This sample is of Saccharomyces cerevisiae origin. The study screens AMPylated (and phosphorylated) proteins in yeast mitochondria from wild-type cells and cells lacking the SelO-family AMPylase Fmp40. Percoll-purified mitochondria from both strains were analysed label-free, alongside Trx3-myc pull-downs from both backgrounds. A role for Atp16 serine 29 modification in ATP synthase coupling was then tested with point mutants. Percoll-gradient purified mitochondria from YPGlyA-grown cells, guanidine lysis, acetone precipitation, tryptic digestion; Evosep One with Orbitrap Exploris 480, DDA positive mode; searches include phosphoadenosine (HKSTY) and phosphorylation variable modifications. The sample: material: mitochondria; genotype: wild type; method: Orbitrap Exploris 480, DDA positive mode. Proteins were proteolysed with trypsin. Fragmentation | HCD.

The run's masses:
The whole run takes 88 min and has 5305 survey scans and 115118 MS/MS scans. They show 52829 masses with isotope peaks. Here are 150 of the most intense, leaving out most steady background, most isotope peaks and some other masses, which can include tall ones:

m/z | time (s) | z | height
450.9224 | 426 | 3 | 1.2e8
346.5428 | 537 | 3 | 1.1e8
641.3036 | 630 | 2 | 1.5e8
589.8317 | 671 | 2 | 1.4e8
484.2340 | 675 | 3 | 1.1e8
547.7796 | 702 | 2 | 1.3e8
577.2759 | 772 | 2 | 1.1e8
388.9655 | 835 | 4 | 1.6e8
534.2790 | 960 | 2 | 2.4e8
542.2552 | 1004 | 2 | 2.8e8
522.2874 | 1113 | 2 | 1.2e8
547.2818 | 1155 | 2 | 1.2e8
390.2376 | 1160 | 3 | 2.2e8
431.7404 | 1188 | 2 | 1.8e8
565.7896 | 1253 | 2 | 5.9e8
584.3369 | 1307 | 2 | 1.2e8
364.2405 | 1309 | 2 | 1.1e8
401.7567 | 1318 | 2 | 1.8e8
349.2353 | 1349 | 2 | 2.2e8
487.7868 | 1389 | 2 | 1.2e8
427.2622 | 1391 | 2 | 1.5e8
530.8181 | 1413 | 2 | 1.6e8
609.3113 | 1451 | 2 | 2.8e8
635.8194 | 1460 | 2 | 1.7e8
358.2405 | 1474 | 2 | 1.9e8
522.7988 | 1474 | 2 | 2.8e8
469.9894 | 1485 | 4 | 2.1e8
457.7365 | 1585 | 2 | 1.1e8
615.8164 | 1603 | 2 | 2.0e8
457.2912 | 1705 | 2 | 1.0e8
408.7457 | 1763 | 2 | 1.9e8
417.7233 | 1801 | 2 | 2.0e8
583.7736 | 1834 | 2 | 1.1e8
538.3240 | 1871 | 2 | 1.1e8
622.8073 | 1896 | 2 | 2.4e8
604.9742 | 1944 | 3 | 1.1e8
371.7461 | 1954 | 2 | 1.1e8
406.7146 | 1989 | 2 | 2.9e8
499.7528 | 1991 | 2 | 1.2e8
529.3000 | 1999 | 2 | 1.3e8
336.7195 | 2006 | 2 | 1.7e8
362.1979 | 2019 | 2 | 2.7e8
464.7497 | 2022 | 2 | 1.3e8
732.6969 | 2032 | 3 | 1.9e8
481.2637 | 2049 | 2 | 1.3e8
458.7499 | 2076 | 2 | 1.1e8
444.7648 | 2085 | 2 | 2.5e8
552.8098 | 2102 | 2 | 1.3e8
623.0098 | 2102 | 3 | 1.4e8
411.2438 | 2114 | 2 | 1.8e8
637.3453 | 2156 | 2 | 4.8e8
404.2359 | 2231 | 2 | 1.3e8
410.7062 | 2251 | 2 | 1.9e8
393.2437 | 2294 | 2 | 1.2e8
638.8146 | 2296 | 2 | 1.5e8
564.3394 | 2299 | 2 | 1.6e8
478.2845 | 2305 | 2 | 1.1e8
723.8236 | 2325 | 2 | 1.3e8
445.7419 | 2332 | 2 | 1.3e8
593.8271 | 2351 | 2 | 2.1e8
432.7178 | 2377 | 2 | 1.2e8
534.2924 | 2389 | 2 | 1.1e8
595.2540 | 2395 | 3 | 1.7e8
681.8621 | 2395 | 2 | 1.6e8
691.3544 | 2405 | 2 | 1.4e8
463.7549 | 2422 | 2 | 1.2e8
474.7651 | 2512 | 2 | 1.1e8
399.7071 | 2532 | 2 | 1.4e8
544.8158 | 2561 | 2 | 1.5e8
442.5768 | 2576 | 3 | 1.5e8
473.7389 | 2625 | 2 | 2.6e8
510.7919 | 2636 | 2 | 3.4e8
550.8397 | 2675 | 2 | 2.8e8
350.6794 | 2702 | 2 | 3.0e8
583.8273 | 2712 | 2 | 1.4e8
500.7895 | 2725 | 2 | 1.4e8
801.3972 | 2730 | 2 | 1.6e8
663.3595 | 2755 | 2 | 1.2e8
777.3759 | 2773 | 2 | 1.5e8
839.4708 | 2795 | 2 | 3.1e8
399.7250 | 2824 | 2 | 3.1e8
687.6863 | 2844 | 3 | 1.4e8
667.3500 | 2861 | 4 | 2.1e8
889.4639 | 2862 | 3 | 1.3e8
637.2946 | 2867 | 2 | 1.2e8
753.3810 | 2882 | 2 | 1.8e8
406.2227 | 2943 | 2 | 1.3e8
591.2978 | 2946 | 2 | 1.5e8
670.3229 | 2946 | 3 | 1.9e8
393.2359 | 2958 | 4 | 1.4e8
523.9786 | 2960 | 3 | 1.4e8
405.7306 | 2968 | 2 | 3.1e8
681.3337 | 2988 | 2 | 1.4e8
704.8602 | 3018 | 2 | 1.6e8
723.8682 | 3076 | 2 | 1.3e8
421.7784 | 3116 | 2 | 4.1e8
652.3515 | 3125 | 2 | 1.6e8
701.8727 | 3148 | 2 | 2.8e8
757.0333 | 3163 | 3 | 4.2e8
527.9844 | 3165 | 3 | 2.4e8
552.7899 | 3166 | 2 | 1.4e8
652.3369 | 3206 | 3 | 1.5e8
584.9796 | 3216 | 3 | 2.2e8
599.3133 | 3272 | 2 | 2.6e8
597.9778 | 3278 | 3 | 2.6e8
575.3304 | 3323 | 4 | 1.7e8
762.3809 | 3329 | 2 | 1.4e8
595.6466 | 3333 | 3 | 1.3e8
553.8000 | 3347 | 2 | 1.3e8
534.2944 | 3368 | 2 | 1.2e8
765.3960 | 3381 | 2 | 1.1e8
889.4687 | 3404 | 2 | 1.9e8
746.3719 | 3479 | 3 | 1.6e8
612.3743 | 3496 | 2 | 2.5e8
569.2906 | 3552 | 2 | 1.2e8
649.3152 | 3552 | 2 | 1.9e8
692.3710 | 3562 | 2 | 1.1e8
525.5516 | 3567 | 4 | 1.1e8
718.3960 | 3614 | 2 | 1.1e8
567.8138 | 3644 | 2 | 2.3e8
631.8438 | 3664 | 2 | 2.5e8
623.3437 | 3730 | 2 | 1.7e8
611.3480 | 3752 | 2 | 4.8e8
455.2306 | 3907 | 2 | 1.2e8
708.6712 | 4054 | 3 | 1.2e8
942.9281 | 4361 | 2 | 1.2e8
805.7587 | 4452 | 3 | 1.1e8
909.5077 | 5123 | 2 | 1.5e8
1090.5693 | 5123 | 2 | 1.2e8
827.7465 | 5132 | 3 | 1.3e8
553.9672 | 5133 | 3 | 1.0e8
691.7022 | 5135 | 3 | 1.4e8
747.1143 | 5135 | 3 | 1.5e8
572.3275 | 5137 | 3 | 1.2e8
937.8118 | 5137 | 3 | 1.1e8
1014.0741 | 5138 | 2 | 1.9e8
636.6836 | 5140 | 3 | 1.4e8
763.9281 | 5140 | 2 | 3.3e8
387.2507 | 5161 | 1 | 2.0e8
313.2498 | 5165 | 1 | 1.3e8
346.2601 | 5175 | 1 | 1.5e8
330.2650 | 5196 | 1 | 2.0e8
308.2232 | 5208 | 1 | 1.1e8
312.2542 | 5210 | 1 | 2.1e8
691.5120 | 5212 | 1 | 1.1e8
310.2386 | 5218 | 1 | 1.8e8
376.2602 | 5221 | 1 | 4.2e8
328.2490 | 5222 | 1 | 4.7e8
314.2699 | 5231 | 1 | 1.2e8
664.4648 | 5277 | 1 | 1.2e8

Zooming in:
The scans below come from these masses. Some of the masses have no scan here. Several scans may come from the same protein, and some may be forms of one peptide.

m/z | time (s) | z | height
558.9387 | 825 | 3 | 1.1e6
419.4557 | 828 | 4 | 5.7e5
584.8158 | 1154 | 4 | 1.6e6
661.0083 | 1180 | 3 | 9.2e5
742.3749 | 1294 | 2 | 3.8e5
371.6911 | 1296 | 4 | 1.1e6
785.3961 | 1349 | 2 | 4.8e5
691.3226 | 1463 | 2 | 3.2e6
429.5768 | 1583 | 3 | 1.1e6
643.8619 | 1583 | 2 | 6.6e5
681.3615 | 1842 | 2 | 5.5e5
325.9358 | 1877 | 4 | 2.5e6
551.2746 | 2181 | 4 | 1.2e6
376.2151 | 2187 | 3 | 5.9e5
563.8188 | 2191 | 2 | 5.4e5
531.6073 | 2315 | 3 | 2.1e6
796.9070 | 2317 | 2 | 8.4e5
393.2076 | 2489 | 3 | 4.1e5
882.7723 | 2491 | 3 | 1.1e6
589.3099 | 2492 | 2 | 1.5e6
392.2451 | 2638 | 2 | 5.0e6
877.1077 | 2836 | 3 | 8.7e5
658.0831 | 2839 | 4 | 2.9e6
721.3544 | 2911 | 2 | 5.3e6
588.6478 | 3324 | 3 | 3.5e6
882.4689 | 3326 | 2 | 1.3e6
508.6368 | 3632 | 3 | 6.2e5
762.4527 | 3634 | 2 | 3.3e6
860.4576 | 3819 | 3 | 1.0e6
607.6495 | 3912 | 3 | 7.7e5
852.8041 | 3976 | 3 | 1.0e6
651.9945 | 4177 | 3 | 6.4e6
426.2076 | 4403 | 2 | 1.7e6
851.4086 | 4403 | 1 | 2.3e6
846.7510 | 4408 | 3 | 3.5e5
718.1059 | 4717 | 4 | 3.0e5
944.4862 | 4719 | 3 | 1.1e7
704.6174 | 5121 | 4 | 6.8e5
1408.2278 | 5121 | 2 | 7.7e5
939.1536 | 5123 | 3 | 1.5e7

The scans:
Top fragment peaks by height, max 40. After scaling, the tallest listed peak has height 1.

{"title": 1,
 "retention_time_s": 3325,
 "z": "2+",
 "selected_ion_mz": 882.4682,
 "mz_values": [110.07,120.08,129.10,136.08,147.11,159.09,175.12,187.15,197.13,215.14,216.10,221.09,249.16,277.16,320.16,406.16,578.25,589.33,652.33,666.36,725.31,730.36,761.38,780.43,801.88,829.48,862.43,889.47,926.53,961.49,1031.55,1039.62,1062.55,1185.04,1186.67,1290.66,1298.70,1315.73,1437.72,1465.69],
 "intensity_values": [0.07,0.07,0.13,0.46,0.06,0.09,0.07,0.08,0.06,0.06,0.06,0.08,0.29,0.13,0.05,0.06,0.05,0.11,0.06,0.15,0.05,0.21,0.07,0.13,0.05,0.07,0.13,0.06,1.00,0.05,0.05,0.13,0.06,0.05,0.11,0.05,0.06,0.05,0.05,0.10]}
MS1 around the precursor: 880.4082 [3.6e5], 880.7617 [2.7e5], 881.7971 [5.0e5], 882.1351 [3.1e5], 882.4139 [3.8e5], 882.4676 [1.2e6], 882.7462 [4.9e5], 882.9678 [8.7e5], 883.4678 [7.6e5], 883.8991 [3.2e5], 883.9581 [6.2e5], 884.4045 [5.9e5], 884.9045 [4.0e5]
Candidate: YGVEEFLPPIENTKK
Probability: 99%
Source protein: Large ribosomal subunit protein mL59 (MRPL25, P23369)
Fragment annotation:
mz,ion
926.53,y8
136.08,imm(Y)
1039.62,y9
129.10,y1-H2O
221.09,b2
829.48,y7
120.08,imm(F)
216.10,int. NT
652.33,int. PPIENT
406.16,int. EEF
147.11,y1
1298.70,y11-NH3
578.25,b5
725.31,b6
1315.73,y11
320.16,b3

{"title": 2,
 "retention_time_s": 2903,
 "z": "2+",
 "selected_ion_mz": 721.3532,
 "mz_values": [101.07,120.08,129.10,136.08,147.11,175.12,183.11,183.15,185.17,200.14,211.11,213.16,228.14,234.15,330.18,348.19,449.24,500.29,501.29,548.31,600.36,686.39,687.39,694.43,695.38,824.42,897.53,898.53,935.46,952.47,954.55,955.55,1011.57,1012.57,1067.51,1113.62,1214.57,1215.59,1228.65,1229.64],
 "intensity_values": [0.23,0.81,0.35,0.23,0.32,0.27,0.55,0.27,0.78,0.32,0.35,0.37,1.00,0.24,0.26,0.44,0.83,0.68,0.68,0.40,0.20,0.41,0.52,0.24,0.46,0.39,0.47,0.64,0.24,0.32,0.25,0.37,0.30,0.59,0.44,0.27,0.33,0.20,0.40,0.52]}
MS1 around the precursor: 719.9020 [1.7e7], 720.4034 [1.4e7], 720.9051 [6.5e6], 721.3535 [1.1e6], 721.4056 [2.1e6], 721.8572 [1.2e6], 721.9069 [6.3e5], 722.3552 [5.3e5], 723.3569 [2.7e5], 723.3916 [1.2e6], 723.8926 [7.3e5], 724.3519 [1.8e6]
Candidate: LNFDQEFVTNSK
Probability: 99%
Source protein: Phosphatidylserine decarboxylase proenzyme 1, mitochondrial (PSD1, P39006)
Fragment annotation:
mz,ion
228.14,b2
449.24,y4
120.08,imm(F)
695.38,y6
348.19,y3
1067.51,y9
548.31,y5
824.42,y7
211.11,b2-NH3
129.10,y1-H2O
1214.57,y10
147.11,y1
200.14,a2
952.47,y8
330.18,y3-H2O
234.15,y2
935.46,y8-NH3
101.07,imm(Q)

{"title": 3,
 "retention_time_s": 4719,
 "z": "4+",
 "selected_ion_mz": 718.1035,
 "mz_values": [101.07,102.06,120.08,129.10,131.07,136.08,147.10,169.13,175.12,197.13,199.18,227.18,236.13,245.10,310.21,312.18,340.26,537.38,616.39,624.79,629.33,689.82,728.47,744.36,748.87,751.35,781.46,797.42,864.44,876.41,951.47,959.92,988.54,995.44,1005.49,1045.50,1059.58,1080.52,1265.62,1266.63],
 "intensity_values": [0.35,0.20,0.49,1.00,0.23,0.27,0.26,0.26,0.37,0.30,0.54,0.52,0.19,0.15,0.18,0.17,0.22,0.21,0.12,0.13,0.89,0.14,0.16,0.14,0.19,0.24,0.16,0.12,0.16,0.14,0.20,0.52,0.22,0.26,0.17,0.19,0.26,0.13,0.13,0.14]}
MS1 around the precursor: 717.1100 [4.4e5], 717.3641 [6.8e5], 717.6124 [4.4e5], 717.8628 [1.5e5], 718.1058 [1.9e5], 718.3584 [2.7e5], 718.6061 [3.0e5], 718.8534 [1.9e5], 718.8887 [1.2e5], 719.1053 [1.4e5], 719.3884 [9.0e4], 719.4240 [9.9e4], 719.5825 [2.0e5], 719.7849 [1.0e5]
Candidate: KVPVLPM(+15.99)VAGGSGLDEFINFDPEVER plus a calcium ion in place of two protons (+37.947 Da), site not determined
Probability: 40%
Source protein: Acetolactate synthase catalytic subunit, mitochondrial (ILV2, P07342), if the peptide is right
Fragment annotation:
mz,ion
629.33,y5
959.92,y17++
120.08,imm(F)
175.12,y1
995.44,y18++
537.38,b5
102.06,imm(E)
310.21,int. PVL
1005.49,y8
781.46,b7
876.41,b17++
744.36,y6
1265.62,y10
624.79,y10-NH3++

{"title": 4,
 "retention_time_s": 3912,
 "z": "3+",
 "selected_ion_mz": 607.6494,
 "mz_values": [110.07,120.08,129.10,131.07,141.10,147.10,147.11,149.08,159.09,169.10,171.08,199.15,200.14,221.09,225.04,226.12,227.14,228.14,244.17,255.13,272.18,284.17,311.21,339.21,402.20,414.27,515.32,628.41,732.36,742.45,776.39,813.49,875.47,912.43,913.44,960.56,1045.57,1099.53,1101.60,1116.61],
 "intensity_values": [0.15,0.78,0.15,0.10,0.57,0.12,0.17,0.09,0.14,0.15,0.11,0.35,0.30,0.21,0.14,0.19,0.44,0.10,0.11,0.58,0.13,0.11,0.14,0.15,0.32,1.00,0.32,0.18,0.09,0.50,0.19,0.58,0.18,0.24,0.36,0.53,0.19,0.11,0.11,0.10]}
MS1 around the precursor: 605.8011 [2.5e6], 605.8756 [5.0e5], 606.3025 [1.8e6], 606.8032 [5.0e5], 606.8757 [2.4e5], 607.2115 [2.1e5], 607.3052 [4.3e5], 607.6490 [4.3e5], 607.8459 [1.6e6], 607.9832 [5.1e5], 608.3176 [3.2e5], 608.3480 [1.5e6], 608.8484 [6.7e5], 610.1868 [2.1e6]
Candidate: LFN(+0.98)GASNVM(+15.99)GGSVVLNPK
Probability: 30%
Competing matches: LFNGASN(+0.98)VM(+15.99)GGSVVLNPK - 10%
Source protein: Homocysteine/cysteine synthase (HSU1, Q12198), if the peptide is right
Fragment annotation, assuming the first:
mz,ion
120.08,imm(F)
813.49,y8
227.14,y2-NH3
147.11,y1
129.10,y1-H2O
244.17,y2
1116.61,y11

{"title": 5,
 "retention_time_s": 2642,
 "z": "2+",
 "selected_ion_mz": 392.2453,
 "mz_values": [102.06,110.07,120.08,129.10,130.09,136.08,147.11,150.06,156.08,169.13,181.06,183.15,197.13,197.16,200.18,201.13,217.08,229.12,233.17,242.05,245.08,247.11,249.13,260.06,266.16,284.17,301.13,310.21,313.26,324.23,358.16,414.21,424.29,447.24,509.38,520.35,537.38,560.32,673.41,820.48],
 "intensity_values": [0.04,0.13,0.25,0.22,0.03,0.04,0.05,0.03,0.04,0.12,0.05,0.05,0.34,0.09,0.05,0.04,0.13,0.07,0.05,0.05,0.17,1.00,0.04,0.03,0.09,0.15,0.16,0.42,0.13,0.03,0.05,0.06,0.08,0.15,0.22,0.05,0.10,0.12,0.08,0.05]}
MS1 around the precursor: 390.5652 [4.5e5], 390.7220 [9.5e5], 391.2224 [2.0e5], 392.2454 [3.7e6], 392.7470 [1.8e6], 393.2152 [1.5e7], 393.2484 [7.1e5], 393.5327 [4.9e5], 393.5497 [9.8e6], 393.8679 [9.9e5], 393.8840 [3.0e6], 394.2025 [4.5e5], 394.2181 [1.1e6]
Candidate: KVPVLPM
Probability: 90%
Source protein: Acetolactate synthase catalytic subunit, mitochondrial (ILV2, P07342)
Fragment annotation:
mz,ion
247.11,y2
310.21,int. PVL
509.38,a5
537.38,b5
424.29,b4
520.35,b5-NH3
200.18,a2
150.06,y1

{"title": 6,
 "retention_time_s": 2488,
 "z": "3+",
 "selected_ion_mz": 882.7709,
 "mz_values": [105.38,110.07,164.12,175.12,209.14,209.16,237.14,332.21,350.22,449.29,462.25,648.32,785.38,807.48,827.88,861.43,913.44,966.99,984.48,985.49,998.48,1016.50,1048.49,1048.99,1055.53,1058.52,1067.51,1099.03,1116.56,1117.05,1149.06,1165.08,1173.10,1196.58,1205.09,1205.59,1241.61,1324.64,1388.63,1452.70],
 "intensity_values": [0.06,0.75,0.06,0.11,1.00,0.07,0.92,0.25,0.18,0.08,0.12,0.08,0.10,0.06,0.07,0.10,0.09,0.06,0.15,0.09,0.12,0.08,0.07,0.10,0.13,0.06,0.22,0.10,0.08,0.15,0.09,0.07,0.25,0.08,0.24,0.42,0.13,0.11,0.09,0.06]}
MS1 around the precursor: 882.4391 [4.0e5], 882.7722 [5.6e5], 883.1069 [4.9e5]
Candidate: HVIVTTGVGQHQM(+15.99)WAAQHWTWR picked at isotope +1
Probability: 60%
Competing matches: HVIVTTGVGQHQ(+0.98)M(+15.99)WAAQHWTWR - 25%
Source protein: Acetolactate synthase catalytic subunit, mitochondrial (ILV2, P07342)
Fragment annotation, assuming the first:
mz,ion
209.14,a2
237.14,b2
110.07,imm(H)
1205.59,y20++ isotope
332.21,b3-H2O
1173.10,y20-CH4SO++
1205.09,y20++
350.22,b3
984.48,y7
1241.61,y9
1055.53,y8
462.25,y3
1324.64,y10-CH4SO
175.12,y1
1099.03,y18++
1048.99,y17++ isotope
785.38,y5
1388.63,y10
913.44,y6
648.32,y4
449.29,b4
1196.58,y20-NH3++
1048.49,y17++
1452.70,y11-CH4SO
807.48,b8

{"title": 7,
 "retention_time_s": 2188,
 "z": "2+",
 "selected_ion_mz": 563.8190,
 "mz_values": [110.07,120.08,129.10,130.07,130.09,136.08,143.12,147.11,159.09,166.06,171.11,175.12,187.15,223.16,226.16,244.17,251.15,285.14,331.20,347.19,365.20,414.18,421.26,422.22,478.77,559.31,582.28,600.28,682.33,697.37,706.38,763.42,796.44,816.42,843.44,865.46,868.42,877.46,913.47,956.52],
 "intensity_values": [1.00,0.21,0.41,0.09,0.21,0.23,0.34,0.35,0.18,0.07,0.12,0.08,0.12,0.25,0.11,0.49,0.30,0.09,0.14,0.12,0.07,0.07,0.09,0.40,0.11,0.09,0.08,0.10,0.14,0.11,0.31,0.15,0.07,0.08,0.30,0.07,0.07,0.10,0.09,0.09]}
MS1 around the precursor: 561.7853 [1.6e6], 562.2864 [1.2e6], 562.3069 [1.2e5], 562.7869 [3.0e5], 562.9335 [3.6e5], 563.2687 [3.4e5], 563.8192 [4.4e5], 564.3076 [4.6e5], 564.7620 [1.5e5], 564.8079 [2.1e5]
Candidate: GIIHFEVSPK
Probability: 99%
Source protein: Acetolactate synthase catalytic subunit, mitochondrial (ILV2, P07342)
Fragment annotation:
mz,ion
110.07,imm(H)
244.17,y2
129.10,y1-H2O
422.22,y7++
147.11,y1
143.12,a2
706.38,y6
251.15,int. IH
843.44,y7
223.16,int. IH-CO
130.09,y1-NH3
120.08,imm(F)
331.20,y3
171.11,b2
697.37,b6
226.16,y2-H2O
478.77,y8++
421.26,b4
956.52,y8
559.31,y5
285.14,int. HF
796.44,b7
414.18,int. HFE
865.46,b8-H2O

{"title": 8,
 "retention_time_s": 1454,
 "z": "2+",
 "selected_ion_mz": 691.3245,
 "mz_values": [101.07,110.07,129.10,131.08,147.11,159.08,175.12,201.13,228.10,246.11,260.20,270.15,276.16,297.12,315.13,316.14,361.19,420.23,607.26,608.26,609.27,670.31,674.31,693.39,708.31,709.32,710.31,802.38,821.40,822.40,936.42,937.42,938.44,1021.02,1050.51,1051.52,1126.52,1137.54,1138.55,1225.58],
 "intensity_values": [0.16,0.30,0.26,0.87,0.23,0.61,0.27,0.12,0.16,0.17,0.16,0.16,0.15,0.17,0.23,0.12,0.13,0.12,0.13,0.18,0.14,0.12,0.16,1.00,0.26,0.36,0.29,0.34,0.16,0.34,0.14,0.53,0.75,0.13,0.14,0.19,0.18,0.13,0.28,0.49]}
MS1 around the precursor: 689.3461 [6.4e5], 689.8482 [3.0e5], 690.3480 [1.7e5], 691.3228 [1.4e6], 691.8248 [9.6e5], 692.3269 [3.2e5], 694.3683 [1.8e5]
Candidate: SASSLDLTSDEEK
Probability: 99%
Source protein: Phosphatidylserine decarboxylase proenzyme 1, mitochondrial (PSD1, P39006)
Fragment annotation:
mz,ion
131.08,a2
159.08,b2
708.31,y6
129.10,y1-H2O
147.11,y1
315.13,b4-H2O
246.11,b3
228.10,b3-H2O
821.40,y7
276.16,y2
936.42,y8
607.26,y5

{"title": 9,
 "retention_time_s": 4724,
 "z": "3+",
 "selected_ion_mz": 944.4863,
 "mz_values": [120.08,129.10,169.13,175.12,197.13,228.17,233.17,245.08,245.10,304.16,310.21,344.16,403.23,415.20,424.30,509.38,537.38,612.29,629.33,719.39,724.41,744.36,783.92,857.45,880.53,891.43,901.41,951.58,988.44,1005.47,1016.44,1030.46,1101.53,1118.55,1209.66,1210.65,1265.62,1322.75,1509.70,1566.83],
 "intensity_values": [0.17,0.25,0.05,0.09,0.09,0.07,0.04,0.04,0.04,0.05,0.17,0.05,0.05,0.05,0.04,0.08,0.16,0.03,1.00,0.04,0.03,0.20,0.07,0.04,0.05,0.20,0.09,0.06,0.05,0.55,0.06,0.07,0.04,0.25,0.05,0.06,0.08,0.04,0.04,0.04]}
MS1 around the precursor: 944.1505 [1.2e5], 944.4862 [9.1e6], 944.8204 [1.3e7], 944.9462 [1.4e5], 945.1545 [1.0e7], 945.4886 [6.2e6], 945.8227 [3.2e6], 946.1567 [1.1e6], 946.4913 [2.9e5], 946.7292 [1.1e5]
Candidate: KVPVLPM(+15.99)VAGGSGLDEFINFDPEVER
Probability: 99%
Source protein: Acetolactate synthase catalytic subunit, mitochondrial (ILV2, P07342)
Fragment annotation:
mz,ion
629.33,y5
1005.47,y8
1118.55,y9
744.36,y6
891.43,y7
120.08,imm(F)
310.21,int. PVL
537.38,b5
197.13,int. VP
175.12,y1
509.38,a5
1265.62,y10
783.92,b16++
228.17,b2
951.58,b9
403.23,y3
304.16,y2
415.20,int. PM(+15.99)VA
344.16,int. PM(+15.99)V
988.44,y8-NH3
1209.66,b13
880.53,b8
169.13,int. VP-CO
1322.75,b14
1509.70,y12
245.10,int. PM(+15.99)
719.39,b15++
1566.83,b16
857.45,b17++
245.08,int. DE
424.30,b4
1101.53,y9-NH3

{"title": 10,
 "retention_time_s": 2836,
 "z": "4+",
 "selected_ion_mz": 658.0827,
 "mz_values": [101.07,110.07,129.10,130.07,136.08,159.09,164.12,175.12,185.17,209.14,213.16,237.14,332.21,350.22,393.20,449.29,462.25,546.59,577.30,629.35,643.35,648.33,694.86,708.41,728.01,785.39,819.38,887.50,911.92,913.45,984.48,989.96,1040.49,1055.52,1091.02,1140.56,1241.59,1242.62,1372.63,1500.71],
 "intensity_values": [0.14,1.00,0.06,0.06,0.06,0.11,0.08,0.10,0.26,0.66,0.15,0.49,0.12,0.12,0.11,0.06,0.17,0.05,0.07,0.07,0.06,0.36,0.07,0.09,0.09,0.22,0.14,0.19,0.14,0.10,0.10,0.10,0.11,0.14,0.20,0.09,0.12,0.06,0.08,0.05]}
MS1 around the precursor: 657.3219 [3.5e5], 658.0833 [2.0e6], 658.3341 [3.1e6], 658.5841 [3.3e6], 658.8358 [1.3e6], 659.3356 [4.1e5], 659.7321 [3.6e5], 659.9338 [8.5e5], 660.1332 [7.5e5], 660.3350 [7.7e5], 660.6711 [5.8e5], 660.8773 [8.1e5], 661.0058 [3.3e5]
Candidate: HVIVTTGVGQHQMWAAQHWTWR
Probability: 99%
Source protein: Acetolactate synthase catalytic subunit, mitochondrial (ILV2, P07342)
Fragment annotation:
mz,ion
110.07,imm(H)
209.14,a2
237.14,b2
648.33,y4
185.17,int. VI-CO
785.39,y5
1091.02,y18++
462.25,y3
213.16,int. VI
101.07,imm(Q)
1055.52,y8
819.38,y12++
911.92,y14++
332.21,b3-H2O
350.22,b3
1241.59,y9
1040.49,y17++
393.20,y5++
159.09,imm(W)
175.12,y1
984.48,y7
913.45,y6
989.96,y16++
708.41,b7
1140.56,y19++
1372.63,y10
694.86,b13++
629.35,b12++
449.29,b4
1500.71,y11
546.59,y12+++

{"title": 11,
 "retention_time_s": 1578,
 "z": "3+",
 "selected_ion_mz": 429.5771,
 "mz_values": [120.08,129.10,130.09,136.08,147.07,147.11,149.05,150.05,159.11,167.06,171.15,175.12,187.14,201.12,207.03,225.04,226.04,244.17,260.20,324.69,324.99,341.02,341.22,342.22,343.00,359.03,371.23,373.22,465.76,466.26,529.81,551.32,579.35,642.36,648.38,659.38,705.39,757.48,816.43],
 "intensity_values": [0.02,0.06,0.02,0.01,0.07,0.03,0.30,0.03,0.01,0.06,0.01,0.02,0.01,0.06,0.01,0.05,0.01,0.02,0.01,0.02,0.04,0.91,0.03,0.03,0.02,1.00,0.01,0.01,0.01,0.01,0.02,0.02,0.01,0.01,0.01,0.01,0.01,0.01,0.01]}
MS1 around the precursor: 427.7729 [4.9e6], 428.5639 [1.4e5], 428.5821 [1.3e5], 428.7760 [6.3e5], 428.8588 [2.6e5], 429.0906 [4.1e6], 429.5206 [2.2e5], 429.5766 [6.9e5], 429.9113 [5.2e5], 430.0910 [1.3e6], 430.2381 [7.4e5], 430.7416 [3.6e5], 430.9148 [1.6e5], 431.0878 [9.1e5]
Candidate: DLKPQGPYQLK
Probability: 90%
Source protein: 5-formyltetrahydrofolate cyclo-ligase (FAU1, P40099)
Fragment annotation:
mz,ion
201.12,a2
129.10,y1-H2O
147.11,y1
130.09,y1-NH3
551.32,y4
529.81,y9++
324.69,y5++
648.38,y5
136.08,imm(Y)
705.39,y6
260.20,y2
371.23,y3-NH3
466.26,y8++ isotope
816.43,y7-NH3
465.76,y8++

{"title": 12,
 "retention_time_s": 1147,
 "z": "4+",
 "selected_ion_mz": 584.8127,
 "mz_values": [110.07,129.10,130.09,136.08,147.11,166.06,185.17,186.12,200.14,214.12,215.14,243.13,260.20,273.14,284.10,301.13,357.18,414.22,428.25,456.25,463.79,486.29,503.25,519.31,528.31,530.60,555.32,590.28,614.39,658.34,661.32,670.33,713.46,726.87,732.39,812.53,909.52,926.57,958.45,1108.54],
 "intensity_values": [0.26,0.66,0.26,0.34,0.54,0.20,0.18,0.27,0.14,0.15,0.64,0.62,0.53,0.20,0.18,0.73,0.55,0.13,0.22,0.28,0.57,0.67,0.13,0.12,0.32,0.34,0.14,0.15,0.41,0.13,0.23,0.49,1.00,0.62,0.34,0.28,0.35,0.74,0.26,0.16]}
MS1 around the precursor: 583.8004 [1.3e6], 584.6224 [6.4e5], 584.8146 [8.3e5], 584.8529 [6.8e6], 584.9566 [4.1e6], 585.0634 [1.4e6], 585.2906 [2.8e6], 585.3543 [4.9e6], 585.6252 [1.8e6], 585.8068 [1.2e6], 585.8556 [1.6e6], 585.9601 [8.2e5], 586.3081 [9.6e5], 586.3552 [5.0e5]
Candidate: NIKPGTRPVAQGEDVIASPSDGK
Probability: 60%
Source protein: Phosphatidylserine decarboxylase proenzyme 1, mitochondrial (PSD1, P39006), if the peptide is right
Fragment annotation:
mz,ion
129.10,y1-H2O
147.11,y1
732.39,b14++
186.12,y2-H2O
130.09,y1-NH3
661.32,y7
590.28,y6
200.14,a2
503.25,y5
Likely co-fragmented peptide: LENVVKPEIK [z=2] - b2 243.13, y2 260.20, b3 357.18, b4 456.25, y4 486.29, b5 555.32, y5 614.39, y6 713.46, y7 812.53, y8 926.57

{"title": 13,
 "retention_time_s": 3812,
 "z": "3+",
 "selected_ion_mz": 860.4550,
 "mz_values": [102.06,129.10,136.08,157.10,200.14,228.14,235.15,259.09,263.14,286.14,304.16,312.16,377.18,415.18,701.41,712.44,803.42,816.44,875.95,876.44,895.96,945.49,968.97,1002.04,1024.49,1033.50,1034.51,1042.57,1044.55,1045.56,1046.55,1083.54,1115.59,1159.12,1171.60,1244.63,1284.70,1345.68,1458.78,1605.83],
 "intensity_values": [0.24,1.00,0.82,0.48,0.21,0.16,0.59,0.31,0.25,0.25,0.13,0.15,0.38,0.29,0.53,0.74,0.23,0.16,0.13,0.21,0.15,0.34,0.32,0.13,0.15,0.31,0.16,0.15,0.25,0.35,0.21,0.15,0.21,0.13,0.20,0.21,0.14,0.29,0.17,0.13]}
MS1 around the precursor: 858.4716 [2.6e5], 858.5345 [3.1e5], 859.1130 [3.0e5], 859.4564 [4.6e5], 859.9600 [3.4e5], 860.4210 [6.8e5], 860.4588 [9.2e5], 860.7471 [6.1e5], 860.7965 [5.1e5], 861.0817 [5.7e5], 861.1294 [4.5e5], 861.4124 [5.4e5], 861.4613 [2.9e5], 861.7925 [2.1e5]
Candidate: unassigned

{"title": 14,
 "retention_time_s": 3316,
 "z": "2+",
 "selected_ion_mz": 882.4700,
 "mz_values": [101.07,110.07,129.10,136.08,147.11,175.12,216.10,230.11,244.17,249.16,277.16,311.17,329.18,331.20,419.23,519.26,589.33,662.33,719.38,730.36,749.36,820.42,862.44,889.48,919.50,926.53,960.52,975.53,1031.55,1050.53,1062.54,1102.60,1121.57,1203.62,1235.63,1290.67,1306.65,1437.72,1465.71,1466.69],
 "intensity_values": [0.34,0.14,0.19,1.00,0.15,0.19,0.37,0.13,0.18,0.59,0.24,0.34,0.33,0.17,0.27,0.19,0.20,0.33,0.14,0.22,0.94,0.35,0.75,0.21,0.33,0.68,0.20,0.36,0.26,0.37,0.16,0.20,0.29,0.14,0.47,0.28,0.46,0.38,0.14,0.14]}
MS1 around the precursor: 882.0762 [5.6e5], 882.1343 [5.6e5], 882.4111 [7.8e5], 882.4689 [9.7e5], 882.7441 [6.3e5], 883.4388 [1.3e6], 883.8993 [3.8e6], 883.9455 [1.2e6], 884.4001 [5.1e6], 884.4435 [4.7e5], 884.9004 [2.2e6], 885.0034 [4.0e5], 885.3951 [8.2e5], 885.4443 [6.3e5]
Candidate: YGVEEFLPPIENTKK
Probability: 60%
Source protein: Large ribosomal subunit protein mL59 (MRPL25, P23369), if the peptide is right
Fragment annotation:
mz,ion
136.08,imm(Y)
926.53,y8
129.10,y1-H2O
147.11,y1
Likely co-fragmented peptide: VTQMANAMVTSLGMSPK [z=2] - y2 244.17, b3 329.18, y3 331.20, y5 519.26, y7 719.38, y8 820.42, y9 919.50, y10 1050.53, y11 1121.57, y13 1306.65

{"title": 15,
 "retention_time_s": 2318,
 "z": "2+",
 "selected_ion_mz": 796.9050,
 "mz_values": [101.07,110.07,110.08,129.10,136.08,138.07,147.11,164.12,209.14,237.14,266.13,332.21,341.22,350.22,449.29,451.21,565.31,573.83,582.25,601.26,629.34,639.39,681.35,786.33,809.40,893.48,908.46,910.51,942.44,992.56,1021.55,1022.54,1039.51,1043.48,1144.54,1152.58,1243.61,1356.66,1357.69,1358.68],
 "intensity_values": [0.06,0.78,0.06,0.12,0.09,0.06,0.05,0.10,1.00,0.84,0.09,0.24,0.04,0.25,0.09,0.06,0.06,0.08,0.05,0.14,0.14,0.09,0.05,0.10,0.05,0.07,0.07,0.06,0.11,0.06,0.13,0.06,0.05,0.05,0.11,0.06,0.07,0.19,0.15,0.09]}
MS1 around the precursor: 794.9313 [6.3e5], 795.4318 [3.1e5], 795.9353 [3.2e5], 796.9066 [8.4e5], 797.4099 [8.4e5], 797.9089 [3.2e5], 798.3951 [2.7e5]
Compared with scan 10, this peptide measures about 1036.51 Da lighter. Recurring here: scan 10's b2, b3, b4 and b12++.
Candidate: HVIVTTGVGQHQMW
Probability: 99%
Source protein: Acetolactate synthase catalytic subunit, mitochondrial (ILV2, P07342)
Fragment annotation:
mz,ion
209.14,a2
237.14,b2
110.07,imm(H)
350.22,b3
332.21,b3-H2O
1356.66,y12
601.26,y4
629.34,b12++
1144.54,y10
942.44,y8
786.33,y6
266.13,int. QH
449.29,b4
1243.61,y11
992.56,b10
565.31,b11++
451.21,int. GQHQ
101.07,imm(Q)
1043.48,y9

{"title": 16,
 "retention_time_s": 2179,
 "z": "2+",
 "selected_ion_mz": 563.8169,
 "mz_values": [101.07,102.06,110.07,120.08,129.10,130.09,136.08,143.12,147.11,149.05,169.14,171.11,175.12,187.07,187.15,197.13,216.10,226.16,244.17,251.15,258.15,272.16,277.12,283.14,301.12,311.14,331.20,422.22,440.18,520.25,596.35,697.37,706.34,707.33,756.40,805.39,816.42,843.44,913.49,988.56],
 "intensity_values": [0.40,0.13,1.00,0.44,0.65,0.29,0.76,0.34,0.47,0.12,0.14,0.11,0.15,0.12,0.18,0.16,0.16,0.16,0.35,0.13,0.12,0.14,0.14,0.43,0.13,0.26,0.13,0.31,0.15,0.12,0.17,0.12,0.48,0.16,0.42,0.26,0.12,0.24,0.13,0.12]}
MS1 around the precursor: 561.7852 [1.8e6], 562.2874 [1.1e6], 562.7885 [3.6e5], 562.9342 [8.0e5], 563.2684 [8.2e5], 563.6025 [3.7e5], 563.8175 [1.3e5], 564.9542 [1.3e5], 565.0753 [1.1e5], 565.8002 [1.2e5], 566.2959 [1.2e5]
Same precursor as scan 7 and at about the same time. The peaks in common include scan 7's b2, b6, y1, y2, y3, y7 and y7++.
Candidate: GIIHFEVSPK
Probability: 99%
Source protein: Acetolactate synthase catalytic subunit, mitochondrial (ILV2, P07342)
Fragment annotation:
mz,ion
110.07,imm(H)
129.10,y1-H2O
147.11,y1
120.08,imm(F)
244.17,y2
143.12,a2
422.22,y7++
130.09,y1-NH3
843.44,y7
226.16,y2-H2O
102.06,imm(E)
331.20,y3
697.37,b6
171.11,b2

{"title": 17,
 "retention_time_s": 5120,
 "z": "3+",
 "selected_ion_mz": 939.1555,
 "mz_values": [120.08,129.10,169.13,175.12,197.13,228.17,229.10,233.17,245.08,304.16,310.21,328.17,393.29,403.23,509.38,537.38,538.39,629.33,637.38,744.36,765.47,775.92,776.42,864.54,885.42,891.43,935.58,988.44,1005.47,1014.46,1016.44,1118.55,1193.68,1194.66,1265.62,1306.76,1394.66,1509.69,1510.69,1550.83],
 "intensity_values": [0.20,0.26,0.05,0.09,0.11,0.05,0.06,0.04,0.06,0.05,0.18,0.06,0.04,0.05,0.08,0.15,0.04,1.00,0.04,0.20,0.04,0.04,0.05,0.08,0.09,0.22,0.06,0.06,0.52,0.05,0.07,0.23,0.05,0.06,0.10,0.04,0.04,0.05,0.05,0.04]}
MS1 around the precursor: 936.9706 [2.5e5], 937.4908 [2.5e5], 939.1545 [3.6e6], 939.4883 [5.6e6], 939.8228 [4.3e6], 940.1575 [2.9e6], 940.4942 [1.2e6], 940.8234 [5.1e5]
Compared with scan 9, the neutral mass is about 15.99 Da lighter. Shared peaks include scan 9's y3, y5, y6, y7, y8, y9, y10 and y12. Moved by the same mass: scan 9's b8 to 864.54, b9 to 935.58, b13 to 1193.68, b14 to 1306.76, b16 to 1550.83.
Candidate: KVPVLPMVAGGSGLDEFINFDPEVER
Probability: 99%
Source protein: Acetolactate synthase catalytic subunit, mitochondrial (ILV2, P07342)
Fragment annotation:
mz,ion
629.33,y5
1005.47,y8
1118.55,y9
891.43,y7
744.36,y6
120.08,imm(F)
310.21,int. PVL
537.38,b5
197.13,int. VP
1265.62,y10
175.12,y1
864.54,b8
509.38,a5
328.17,int. PMV
245.08,int. DE
229.10,int. PM
935.58,b9
988.44,y8-NH3
304.16,y2
169.13,int. VP-CO
228.17,b2
776.42,b16++ isotope
1193.68,b13
403.23,y3
1510.69,y12 isotope
1509.69,y12
775.92,b16++
637.38,int. PVLPMV
1550.83,b16
765.47,b7
1394.66,y11
1306.76,b14

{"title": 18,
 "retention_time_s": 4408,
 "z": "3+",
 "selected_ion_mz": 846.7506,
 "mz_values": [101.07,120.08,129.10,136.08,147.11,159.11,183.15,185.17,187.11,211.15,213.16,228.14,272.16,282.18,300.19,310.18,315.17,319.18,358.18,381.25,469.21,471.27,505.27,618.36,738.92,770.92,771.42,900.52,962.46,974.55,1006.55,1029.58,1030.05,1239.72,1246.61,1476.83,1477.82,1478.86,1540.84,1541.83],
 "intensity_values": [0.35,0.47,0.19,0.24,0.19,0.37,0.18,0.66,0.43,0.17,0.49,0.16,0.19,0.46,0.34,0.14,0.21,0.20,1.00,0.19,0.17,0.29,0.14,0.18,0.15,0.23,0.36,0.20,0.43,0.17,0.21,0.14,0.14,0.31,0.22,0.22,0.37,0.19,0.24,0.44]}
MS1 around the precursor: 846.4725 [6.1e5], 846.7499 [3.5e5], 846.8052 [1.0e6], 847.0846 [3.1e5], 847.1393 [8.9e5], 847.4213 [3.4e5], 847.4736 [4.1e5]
Candidate: SALFANDNLFAQGNIDNDLSVSGR
Probability: 90%
Source protein: Mitochondrial import receptor subunit TOM40 (TOM40, P23644)
Fragment annotation:
mz,ion
120.08,imm(F)
962.46,y9
101.07,imm(Q)
1246.61,y12
319.18,y3
272.16,b3
618.36,y6
505.27,y5

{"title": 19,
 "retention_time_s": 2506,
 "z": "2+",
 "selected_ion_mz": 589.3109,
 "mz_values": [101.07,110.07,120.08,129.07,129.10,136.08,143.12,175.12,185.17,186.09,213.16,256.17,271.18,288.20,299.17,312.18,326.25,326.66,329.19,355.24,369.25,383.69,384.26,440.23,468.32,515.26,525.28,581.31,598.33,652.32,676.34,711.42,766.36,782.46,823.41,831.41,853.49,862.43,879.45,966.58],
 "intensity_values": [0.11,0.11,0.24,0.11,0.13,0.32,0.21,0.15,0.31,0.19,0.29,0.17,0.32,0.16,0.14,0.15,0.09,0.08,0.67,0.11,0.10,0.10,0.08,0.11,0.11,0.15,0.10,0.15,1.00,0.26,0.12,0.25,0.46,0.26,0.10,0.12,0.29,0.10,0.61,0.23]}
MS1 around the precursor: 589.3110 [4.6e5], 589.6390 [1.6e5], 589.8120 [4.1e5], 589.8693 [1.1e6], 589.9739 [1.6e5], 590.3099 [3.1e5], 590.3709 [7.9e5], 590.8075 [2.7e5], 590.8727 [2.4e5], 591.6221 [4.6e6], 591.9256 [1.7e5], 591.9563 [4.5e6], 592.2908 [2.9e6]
Candidate: GAGILNHADGPR
Probability: 99%
Source protein: Acetolactate synthase catalytic subunit, mitochondrial (ILV2, P07342)
Fragment annotation:
mz,ion
329.19,y3
879.45,y8
766.36,y7
271.18,a4
652.32,y6
186.09,b3
515.26,y5
175.12,y1
299.17,b4
831.41,b9-H2O
110.07,imm(H)
440.23,y8++
355.24,int. AGIL
129.07,b2
101.07,a2
525.28,y10++
862.43,y8-NH3
383.69,y7++
326.66,y6++

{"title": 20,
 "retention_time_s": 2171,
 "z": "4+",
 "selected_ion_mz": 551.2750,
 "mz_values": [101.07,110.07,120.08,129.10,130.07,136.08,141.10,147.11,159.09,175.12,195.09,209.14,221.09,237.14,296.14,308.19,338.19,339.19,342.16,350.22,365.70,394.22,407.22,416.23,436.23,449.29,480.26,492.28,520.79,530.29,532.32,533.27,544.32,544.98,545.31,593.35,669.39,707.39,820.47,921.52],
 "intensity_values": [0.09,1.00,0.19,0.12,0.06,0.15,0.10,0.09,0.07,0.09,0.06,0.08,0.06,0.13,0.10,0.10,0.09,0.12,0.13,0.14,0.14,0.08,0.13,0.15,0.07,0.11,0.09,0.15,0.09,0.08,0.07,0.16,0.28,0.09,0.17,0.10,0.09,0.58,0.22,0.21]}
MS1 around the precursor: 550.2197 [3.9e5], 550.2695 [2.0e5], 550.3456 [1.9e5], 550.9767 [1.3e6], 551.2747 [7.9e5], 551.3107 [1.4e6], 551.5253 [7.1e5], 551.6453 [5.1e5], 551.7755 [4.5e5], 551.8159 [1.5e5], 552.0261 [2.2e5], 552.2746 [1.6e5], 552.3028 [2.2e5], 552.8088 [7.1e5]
Against scan 10, the neutral mass is about 427.23 Da lighter. Recurring here: that scan's b2, b3 and b4.
Candidate: HVIVTTGVGQHQM(+15.99)WAAQHW
Probability: 55%
Source protein: Acetolactate synthase catalytic subunit, mitochondrial (ILV2, P07342), if the peptide is right
Fragment annotation:
mz,ion
110.07,imm(H)
350.22,b3
237.14,b2
342.16,y2
449.29,b4
101.07,imm(Q)
209.14,a2
159.09,imm(W)
532.32,b5-H2O

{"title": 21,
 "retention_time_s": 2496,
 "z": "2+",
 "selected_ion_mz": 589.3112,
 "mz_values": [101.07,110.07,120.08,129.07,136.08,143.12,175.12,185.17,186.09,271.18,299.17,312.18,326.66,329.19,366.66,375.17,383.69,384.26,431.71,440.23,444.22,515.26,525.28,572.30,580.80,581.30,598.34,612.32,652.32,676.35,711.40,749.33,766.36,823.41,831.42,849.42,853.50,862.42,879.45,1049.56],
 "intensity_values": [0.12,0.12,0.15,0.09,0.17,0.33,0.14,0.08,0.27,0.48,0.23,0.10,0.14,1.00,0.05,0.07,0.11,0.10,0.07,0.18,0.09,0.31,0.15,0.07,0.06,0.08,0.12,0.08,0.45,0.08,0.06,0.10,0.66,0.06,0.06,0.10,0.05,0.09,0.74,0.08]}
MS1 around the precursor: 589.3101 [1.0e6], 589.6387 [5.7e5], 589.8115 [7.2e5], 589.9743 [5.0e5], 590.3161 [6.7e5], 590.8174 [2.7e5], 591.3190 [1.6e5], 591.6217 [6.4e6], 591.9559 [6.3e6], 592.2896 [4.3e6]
The same precursor as scan 19 and at about the same time. Recurring here: scan 19's y5, y6, y6++, y7, y7++, y8, y8++ and y10++.
Candidate: GAGILNHADGPR
Probability: 99%
Source protein: Acetolactate synthase catalytic subunit, mitochondrial (ILV2, P07342)
Fragment annotation:
mz,ion
329.19,y3
879.45,y8
766.36,y7
271.18,a4
652.32,y6
515.26,y5
186.09,b3
299.17,b4
440.23,y8++
525.28,y10++
326.66,y6++
175.12,y1
110.07,imm(H)
101.07,a2
383.69,y7++
749.33,y7-NH3
849.42,b9
444.22,y4
129.07,b2
862.42,y8-NH3
581.30,precursor-NH3++ isotope
1049.56,y10
431.71,y8-NH3++
375.17,y7-NH3++
580.80,precursor-NH3++
831.42,b9-H2O

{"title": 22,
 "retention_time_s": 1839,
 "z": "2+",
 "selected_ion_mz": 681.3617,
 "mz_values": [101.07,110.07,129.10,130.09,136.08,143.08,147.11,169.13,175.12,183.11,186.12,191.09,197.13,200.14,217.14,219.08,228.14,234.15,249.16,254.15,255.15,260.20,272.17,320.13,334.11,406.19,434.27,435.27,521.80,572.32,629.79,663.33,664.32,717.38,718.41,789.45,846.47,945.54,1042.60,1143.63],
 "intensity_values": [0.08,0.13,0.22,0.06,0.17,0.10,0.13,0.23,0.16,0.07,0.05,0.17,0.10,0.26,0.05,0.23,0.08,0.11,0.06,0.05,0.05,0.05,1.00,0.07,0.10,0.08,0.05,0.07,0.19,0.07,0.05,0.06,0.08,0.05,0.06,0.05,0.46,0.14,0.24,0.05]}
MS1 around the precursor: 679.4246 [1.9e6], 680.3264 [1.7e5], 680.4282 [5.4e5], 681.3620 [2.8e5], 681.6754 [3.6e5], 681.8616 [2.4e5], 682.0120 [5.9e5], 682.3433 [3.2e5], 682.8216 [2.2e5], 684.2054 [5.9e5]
Candidate: SMTPVGATNVGSIK
Probability: 99%
Source protein: Phosphatidylserine decarboxylase proenzyme 1, mitochondrial (PSD1, P39006)
Fragment annotation:
mz,ion
846.47,y9
1042.60,y11
219.08,b2
129.10,y1-H2O
521.80,y11++
191.09,a2
945.54,y10
147.11,y1
228.14,int. VGA
320.13,b3
572.32,y12++
718.41,y7
130.09,y1-NH3
789.45,y8
1143.63,y12
260.20,y2
254.15,int. PVG

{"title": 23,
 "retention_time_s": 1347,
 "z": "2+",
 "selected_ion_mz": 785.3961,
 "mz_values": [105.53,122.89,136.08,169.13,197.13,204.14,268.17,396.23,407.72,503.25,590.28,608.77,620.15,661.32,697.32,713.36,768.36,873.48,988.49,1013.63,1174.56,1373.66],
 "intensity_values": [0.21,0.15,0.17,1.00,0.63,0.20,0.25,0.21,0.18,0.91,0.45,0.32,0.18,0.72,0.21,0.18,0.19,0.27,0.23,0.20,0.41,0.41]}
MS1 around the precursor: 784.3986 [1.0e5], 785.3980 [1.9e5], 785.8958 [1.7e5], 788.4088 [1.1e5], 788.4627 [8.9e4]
Candidate: PVAQGEDVIASPSDGK
Probability: 99%
Source protein: Phosphatidylserine decarboxylase proenzyme 1, mitochondrial (PSD1, P39006)
Fragment annotation:
mz,ion
169.13,a2
503.25,y5
661.32,y7
197.13,b2
590.28,y6
1174.56,y12
1373.66,y14
873.48,y9
268.17,b3
697.32,b7
396.23,b4
204.14,y2

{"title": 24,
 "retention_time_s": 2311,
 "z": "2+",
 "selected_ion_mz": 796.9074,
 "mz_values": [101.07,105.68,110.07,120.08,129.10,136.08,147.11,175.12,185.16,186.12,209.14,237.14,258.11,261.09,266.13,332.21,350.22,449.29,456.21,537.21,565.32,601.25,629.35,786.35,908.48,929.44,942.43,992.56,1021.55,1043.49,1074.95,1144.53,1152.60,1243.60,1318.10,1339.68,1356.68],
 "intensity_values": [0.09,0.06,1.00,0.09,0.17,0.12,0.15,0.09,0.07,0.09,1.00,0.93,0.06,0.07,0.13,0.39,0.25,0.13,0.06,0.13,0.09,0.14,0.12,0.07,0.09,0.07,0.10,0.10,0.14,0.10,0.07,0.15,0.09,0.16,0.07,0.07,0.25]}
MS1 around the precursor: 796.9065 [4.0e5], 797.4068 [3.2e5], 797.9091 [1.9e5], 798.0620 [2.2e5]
The same precursor as scan 15 and at about the same time. Shared peaks include scan 15's b11++, b12++, y4, y8, y9, y10, y11 and y12.
Candidate: HVIVTTGVGQHQMW
Probability: 99%
Source protein: Acetolactate synthase catalytic subunit, mitochondrial (ILV2, P07342)
Fragment annotation:
mz,ion
209.14,a2
110.07,imm(H)
237.14,b2
332.21,b3-H2O
350.22,b3
1356.68,y12
1243.60,y11
1144.53,y10
601.25,y4
449.29,b4
266.13,int. QH
629.35,b12++
992.56,b10
1043.49,y9
942.43,y8
101.07,imm(Q)
565.32,b11++
1339.68,y12-NH3
786.35,y6

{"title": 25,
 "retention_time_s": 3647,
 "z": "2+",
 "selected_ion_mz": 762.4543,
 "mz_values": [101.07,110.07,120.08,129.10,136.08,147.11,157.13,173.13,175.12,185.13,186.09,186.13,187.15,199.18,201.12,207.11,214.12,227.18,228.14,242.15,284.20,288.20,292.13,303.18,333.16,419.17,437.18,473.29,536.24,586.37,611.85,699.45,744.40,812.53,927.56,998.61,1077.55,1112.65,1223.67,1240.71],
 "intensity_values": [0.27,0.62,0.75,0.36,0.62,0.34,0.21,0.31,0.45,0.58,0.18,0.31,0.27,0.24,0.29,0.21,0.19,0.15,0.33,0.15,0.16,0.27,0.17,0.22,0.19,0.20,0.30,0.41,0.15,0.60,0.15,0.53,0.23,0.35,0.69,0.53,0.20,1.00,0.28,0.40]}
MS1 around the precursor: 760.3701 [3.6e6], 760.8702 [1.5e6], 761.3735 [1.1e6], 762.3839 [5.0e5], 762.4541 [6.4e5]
Candidate: LAVQNADLIIAVGAR
Probability: 99%
Source protein: Acetolactate synthase catalytic subunit, mitochondrial (ILV2, P07342)
Fragment annotation:
mz,ion
1112.65,y11
927.56,y9
586.37,y6
185.13,b2
998.61,y10
699.45,y7
175.12,y1
473.29,y5
1240.71,y12
812.53,y8
228.14,int. VQ
1223.67,y12-NH3
101.07,imm(Q)
199.18,int. LI-CO
303.18,y3
157.13,a2
186.09,int. NA
284.20,b3
611.85,y12-H2O++
227.18,int. LI

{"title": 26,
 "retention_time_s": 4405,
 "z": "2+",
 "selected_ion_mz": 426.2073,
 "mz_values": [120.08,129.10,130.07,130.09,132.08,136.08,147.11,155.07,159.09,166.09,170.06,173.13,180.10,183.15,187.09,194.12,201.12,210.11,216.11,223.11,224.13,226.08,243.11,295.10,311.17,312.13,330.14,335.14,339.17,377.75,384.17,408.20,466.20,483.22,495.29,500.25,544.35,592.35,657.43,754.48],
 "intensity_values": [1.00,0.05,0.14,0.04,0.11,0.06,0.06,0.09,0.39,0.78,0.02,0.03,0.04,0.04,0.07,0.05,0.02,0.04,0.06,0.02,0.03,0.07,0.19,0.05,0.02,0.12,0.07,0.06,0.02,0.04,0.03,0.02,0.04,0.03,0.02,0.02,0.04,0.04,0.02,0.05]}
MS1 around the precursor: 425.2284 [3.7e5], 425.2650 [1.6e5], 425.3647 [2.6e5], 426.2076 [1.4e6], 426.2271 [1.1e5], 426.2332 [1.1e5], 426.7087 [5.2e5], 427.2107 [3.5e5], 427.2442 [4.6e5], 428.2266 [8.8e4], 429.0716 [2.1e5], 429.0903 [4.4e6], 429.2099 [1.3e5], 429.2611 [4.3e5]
Candidate: NQSIGWF
Probability: 95%
Source protein: Large ribosomal subunit protein mL59 (MRPL25, P23369)
Fragment annotation:
mz,ion
120.08,imm(F)
166.09,y1
159.09,imm(W)
243.11,b2
312.13,b3-H2O
226.08,b2-NH3
330.14,b3
483.22,b5-NH3
173.13,int. SI-CO
500.25,b5
201.12,int. SI

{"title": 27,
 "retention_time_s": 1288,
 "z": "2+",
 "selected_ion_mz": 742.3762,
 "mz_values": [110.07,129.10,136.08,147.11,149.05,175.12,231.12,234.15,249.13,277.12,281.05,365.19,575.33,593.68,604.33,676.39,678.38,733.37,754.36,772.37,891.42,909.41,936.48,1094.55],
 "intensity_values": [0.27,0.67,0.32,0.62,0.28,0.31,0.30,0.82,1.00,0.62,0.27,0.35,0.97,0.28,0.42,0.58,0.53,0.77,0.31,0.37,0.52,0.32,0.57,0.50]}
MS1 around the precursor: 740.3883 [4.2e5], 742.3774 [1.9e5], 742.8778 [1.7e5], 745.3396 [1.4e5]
Candidate: EFLGTHSHPLMSK
Probability: 99%
Source protein: Phosphatidylserine decarboxylase proenzyme 1, mitochondrial (PSD1, P39006)
Fragment annotation:
mz,ion
249.13,a2
575.33,y5
234.15,y2
733.37,precursor-H2O++
129.10,y1-H2O
277.12,b2
147.11,y1
936.48,y8
891.42,b8-H2O
1094.55,y10
604.33,y11++
772.37,b7
365.19,y3
754.36,b7-H2O
110.07,imm(H)

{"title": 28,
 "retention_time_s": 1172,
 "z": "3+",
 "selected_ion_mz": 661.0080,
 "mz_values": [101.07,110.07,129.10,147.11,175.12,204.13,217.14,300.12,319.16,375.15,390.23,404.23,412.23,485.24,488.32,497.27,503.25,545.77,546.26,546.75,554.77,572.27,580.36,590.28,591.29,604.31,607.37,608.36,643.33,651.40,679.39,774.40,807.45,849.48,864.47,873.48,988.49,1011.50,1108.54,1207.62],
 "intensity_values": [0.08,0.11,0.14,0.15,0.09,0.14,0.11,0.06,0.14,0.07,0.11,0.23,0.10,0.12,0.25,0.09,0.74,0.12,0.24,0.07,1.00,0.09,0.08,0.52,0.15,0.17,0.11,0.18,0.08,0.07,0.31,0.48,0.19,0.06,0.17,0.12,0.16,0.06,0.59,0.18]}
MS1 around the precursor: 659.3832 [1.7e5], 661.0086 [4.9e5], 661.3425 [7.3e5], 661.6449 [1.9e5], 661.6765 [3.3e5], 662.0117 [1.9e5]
Against scan 23, the neutral mass is about 411.22 Da heavier. The peaks in common include scan 23's y2, y5, y6 and y9. Shifted by that mass: that scan's b2 to 608.36 (b6 here), b3 to 679.39 (b7 here), b4 to 807.45 (b8 here), b7 to 1108.54 (b11 here).
Candidate: PGTRPVAQGEDVIASPSDGK
Probability: 99%
Source protein: Phosphatidylserine decarboxylase proenzyme 1, mitochondrial (PSD1, P39006)
Fragment annotation:
mz,ion
554.77,b11++
503.25,y5
1108.54,b11
590.28,y6
774.40,y8
679.39,b7
546.26,b11-NH3++
404.23,b8++
807.45,b8
608.36,b6
1207.62,b12
864.47,b9
604.31,b12++
988.49,y10
147.11,y1
129.10,y1-H2O
319.16,y3
204.13,y2
545.77,b11-H2O++
873.48,y9
485.24,y5-H2O
412.23,b4
497.27,b10++
572.27,y6-H2O
580.36,a6
101.07,imm(Q)
651.40,a7
300.12,int. PSD

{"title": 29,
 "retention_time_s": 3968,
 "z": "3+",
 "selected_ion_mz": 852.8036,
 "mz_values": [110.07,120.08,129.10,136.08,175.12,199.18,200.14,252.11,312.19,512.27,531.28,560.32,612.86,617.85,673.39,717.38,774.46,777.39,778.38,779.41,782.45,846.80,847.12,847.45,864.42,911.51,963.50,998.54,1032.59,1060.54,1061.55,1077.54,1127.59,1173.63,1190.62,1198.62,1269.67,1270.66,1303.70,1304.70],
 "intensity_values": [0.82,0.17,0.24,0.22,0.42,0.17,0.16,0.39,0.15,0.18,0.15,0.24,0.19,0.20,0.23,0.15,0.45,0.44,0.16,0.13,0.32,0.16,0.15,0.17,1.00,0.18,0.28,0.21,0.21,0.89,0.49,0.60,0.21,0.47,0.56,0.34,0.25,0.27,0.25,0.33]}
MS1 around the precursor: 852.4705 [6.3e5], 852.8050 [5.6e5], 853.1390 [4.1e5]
Candidate: RVINALDYDIIAAESHTISQAVR picked at isotope +1
Probability: 90%
Source protein: 5-formyltetrahydrofolate cyclo-ligase (FAU1, P40099)
Fragment annotation:
mz,ion
1060.54,b9
110.07,imm(H)
1173.63,b10
774.46,y7
175.12,y1
1198.62,y11
782.45,b7
1269.67,y12
560.32,y5
673.39,y6
136.08,imm(Y)
1127.59,y10
998.54,y9
911.51,y8
120.08,b2-NH3++
846.80,precursor-NH3+++
779.41,b14++

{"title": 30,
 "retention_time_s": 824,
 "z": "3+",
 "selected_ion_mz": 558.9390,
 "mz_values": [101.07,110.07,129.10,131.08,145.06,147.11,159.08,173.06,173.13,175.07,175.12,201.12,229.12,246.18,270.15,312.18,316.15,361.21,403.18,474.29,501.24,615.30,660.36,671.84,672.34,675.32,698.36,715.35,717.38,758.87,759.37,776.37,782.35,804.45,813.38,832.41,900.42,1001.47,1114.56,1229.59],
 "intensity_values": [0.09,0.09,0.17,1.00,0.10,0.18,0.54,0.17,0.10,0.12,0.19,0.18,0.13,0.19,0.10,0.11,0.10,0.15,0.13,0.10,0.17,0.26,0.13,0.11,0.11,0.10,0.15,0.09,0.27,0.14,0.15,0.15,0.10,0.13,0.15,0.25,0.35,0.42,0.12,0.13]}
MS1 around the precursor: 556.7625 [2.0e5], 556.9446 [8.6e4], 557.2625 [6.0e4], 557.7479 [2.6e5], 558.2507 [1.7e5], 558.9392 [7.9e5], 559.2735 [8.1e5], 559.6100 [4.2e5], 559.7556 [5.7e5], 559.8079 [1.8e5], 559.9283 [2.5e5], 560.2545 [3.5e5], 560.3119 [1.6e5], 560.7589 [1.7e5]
Relative to scan 8, this peptide measures about 293.16 Da heavier. The peaks in common include scan 8's b2. Moved by the same mass: that scan's y5 to 900.42 (y7 here), y6 to 1001.47 (y8 here), y7 to 1114.56 (y9 here), y8 to 1229.59 (y10 here).
Candidate: SASSLDLTSDEEKHR
Probability: 99%
Source protein: Phosphatidylserine decarboxylase proenzyme 1, mitochondrial (PSD1, P39006)
Fragment annotation:
mz,ion
131.08,a2
159.08,b2
1001.47,y8
900.42,y7
615.30,y10++
175.12,y1
201.12,int. SL
501.24,y8++
698.36,y5
759.37,y13++ isotope
813.38,y6
758.87,y13++
1229.59,y10
403.18,int. SSLD
229.12,int. LD
1114.56,y9
175.07,int. SS
672.34,y11++ isotope
312.18,y2
671.84,y11++
316.15,int. SLD
173.13,int. SL-CO
110.07,imm(H)
715.35,y12++

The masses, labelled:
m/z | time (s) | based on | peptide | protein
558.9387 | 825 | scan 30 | SASSLDLTSDEEKHR | PSD1
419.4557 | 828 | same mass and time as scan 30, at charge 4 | SASSLDLTSDEEKHR | PSD1
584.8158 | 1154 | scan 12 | NIKPGTRPVAQGEDVIASPSDGK (uncertain) | PSD1, if the peptide is right
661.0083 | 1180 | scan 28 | PGTRPVAQGEDVIASPSDGK | PSD1
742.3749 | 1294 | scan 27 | EFLGTHSHPLMSK | PSD1
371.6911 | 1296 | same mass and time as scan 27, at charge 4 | EFLGTHSHPLMSK | PSD1
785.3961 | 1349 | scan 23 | PVAQGEDVIASPSDGK | PSD1
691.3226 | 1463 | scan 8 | SASSLDLTSDEEK | PSD1
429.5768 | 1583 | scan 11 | DLKPQGPYQLK | FAU1
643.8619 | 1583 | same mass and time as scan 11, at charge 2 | DLKPQGPYQLK | FAU1
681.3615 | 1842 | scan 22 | SMTPVGATNVGSIK | PSD1
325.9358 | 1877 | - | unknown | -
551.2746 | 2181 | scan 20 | HVIVTTGVGQHQM(+15.99)WAAQHW (uncertain) | ILV2, if the peptide is right
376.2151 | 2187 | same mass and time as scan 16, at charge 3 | GIIHFEVSPK | ILV2
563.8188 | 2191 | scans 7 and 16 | GIIHFEVSPK | ILV2
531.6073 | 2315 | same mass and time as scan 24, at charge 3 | HVIVTTGVGQHQMW | ILV2
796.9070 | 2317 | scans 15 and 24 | HVIVTTGVGQHQMW | ILV2
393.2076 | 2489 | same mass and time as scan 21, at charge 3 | GAGILNHADGPR | ILV2
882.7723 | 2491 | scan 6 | HVIVTTGVGQHQM(+15.99)WAAQHWTWR picked at isotope +1 (uncertain) | ILV2
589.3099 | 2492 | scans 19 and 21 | GAGILNHADGPR | ILV2
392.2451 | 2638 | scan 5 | KVPVLPM | ILV2
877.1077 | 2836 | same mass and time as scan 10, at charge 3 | HVIVTTGVGQHQMWAAQHWTWR | ILV2
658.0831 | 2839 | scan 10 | HVIVTTGVGQHQMWAAQHWTWR | ILV2
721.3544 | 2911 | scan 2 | LNFDQEFVTNSK | PSD1
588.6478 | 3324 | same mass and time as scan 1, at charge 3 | YGVEEFLPPIENTKK | MRPL25
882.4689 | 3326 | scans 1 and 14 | YGVEEFLPPIENTKK | MRPL25
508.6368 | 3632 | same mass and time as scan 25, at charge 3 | LAVQNADLIIAVGAR | ILV2
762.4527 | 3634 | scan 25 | LAVQNADLIIAVGAR | ILV2
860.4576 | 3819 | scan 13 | unknown | -
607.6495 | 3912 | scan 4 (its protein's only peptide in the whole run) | LFN(+0.98)GASNVM(+15.99)GGSVVLNPK (only a guess) | HSU1, if the peptide is right (rests on one peptide)
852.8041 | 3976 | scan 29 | RVINALDYDIIAAESHTISQAVR picked at isotope +1 | FAU1
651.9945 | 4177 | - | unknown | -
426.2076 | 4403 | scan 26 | NQSIGWF | MRPL25
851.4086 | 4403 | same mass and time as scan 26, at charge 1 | NQSIGWF | MRPL25
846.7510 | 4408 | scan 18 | SALFANDNLFAQGNIDNDLSVSGR | TOM40
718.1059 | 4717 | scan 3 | KVPVLPM(+15.99)VAGGSGLDEFINFDPEVER with a calcium ion in place of two protons (+37.947 Da) (unlocalised) (only a guess) | ILV2, if the peptide is right
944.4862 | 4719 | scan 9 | KVPVLPM(+15.99)VAGGSGLDEFINFDPEVER | ILV2
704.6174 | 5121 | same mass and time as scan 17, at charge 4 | KVPVLPMVAGGSGLDEFINFDPEVER | ILV2
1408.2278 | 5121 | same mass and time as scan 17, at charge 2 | KVPVLPMVAGGSGLDEFINFDPEVER | ILV2
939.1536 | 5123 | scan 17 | KVPVLPMVAGGSGLDEFINFDPEVER | ILV2

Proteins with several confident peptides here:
- Scans 1 and 26: 2 peptides of Large ribosomal subunit protein mL59 (MRPL25, P23369). These scans cover residues 73-87 and 151-157 of its 157 residues. Scan 14 may belong here too.
- Scans 2, 8, 22, 23, 27, 28 and 30: 7 peptides of Phosphatidylserine decarboxylase proenzyme 1, mitochondrial (PSD1, P39006). These scans cover residues 193-212, 238-265 and 398-423 of its 500 residues. Scan 12 may belong here too.
- Scans 5, 6, 7, 9, 10, 15, 16, 17, 19, 21, 24 and 25: 7 peptides of Acetolactate synthase catalytic subunit, mitochondrial (ILV2, P07342). These scans cover residues 307-318, 362-376, 402-411, 490-511 and 648-673 of its 687 residues. Scans 3 and 20 may belong here too.
- Scans 11 and 29: 2 peptides of 5-formyltetrahydrofolate cyclo-ligase (FAU1, P40099). These scans cover residues 13-35 and 110-120 of its 211 residues.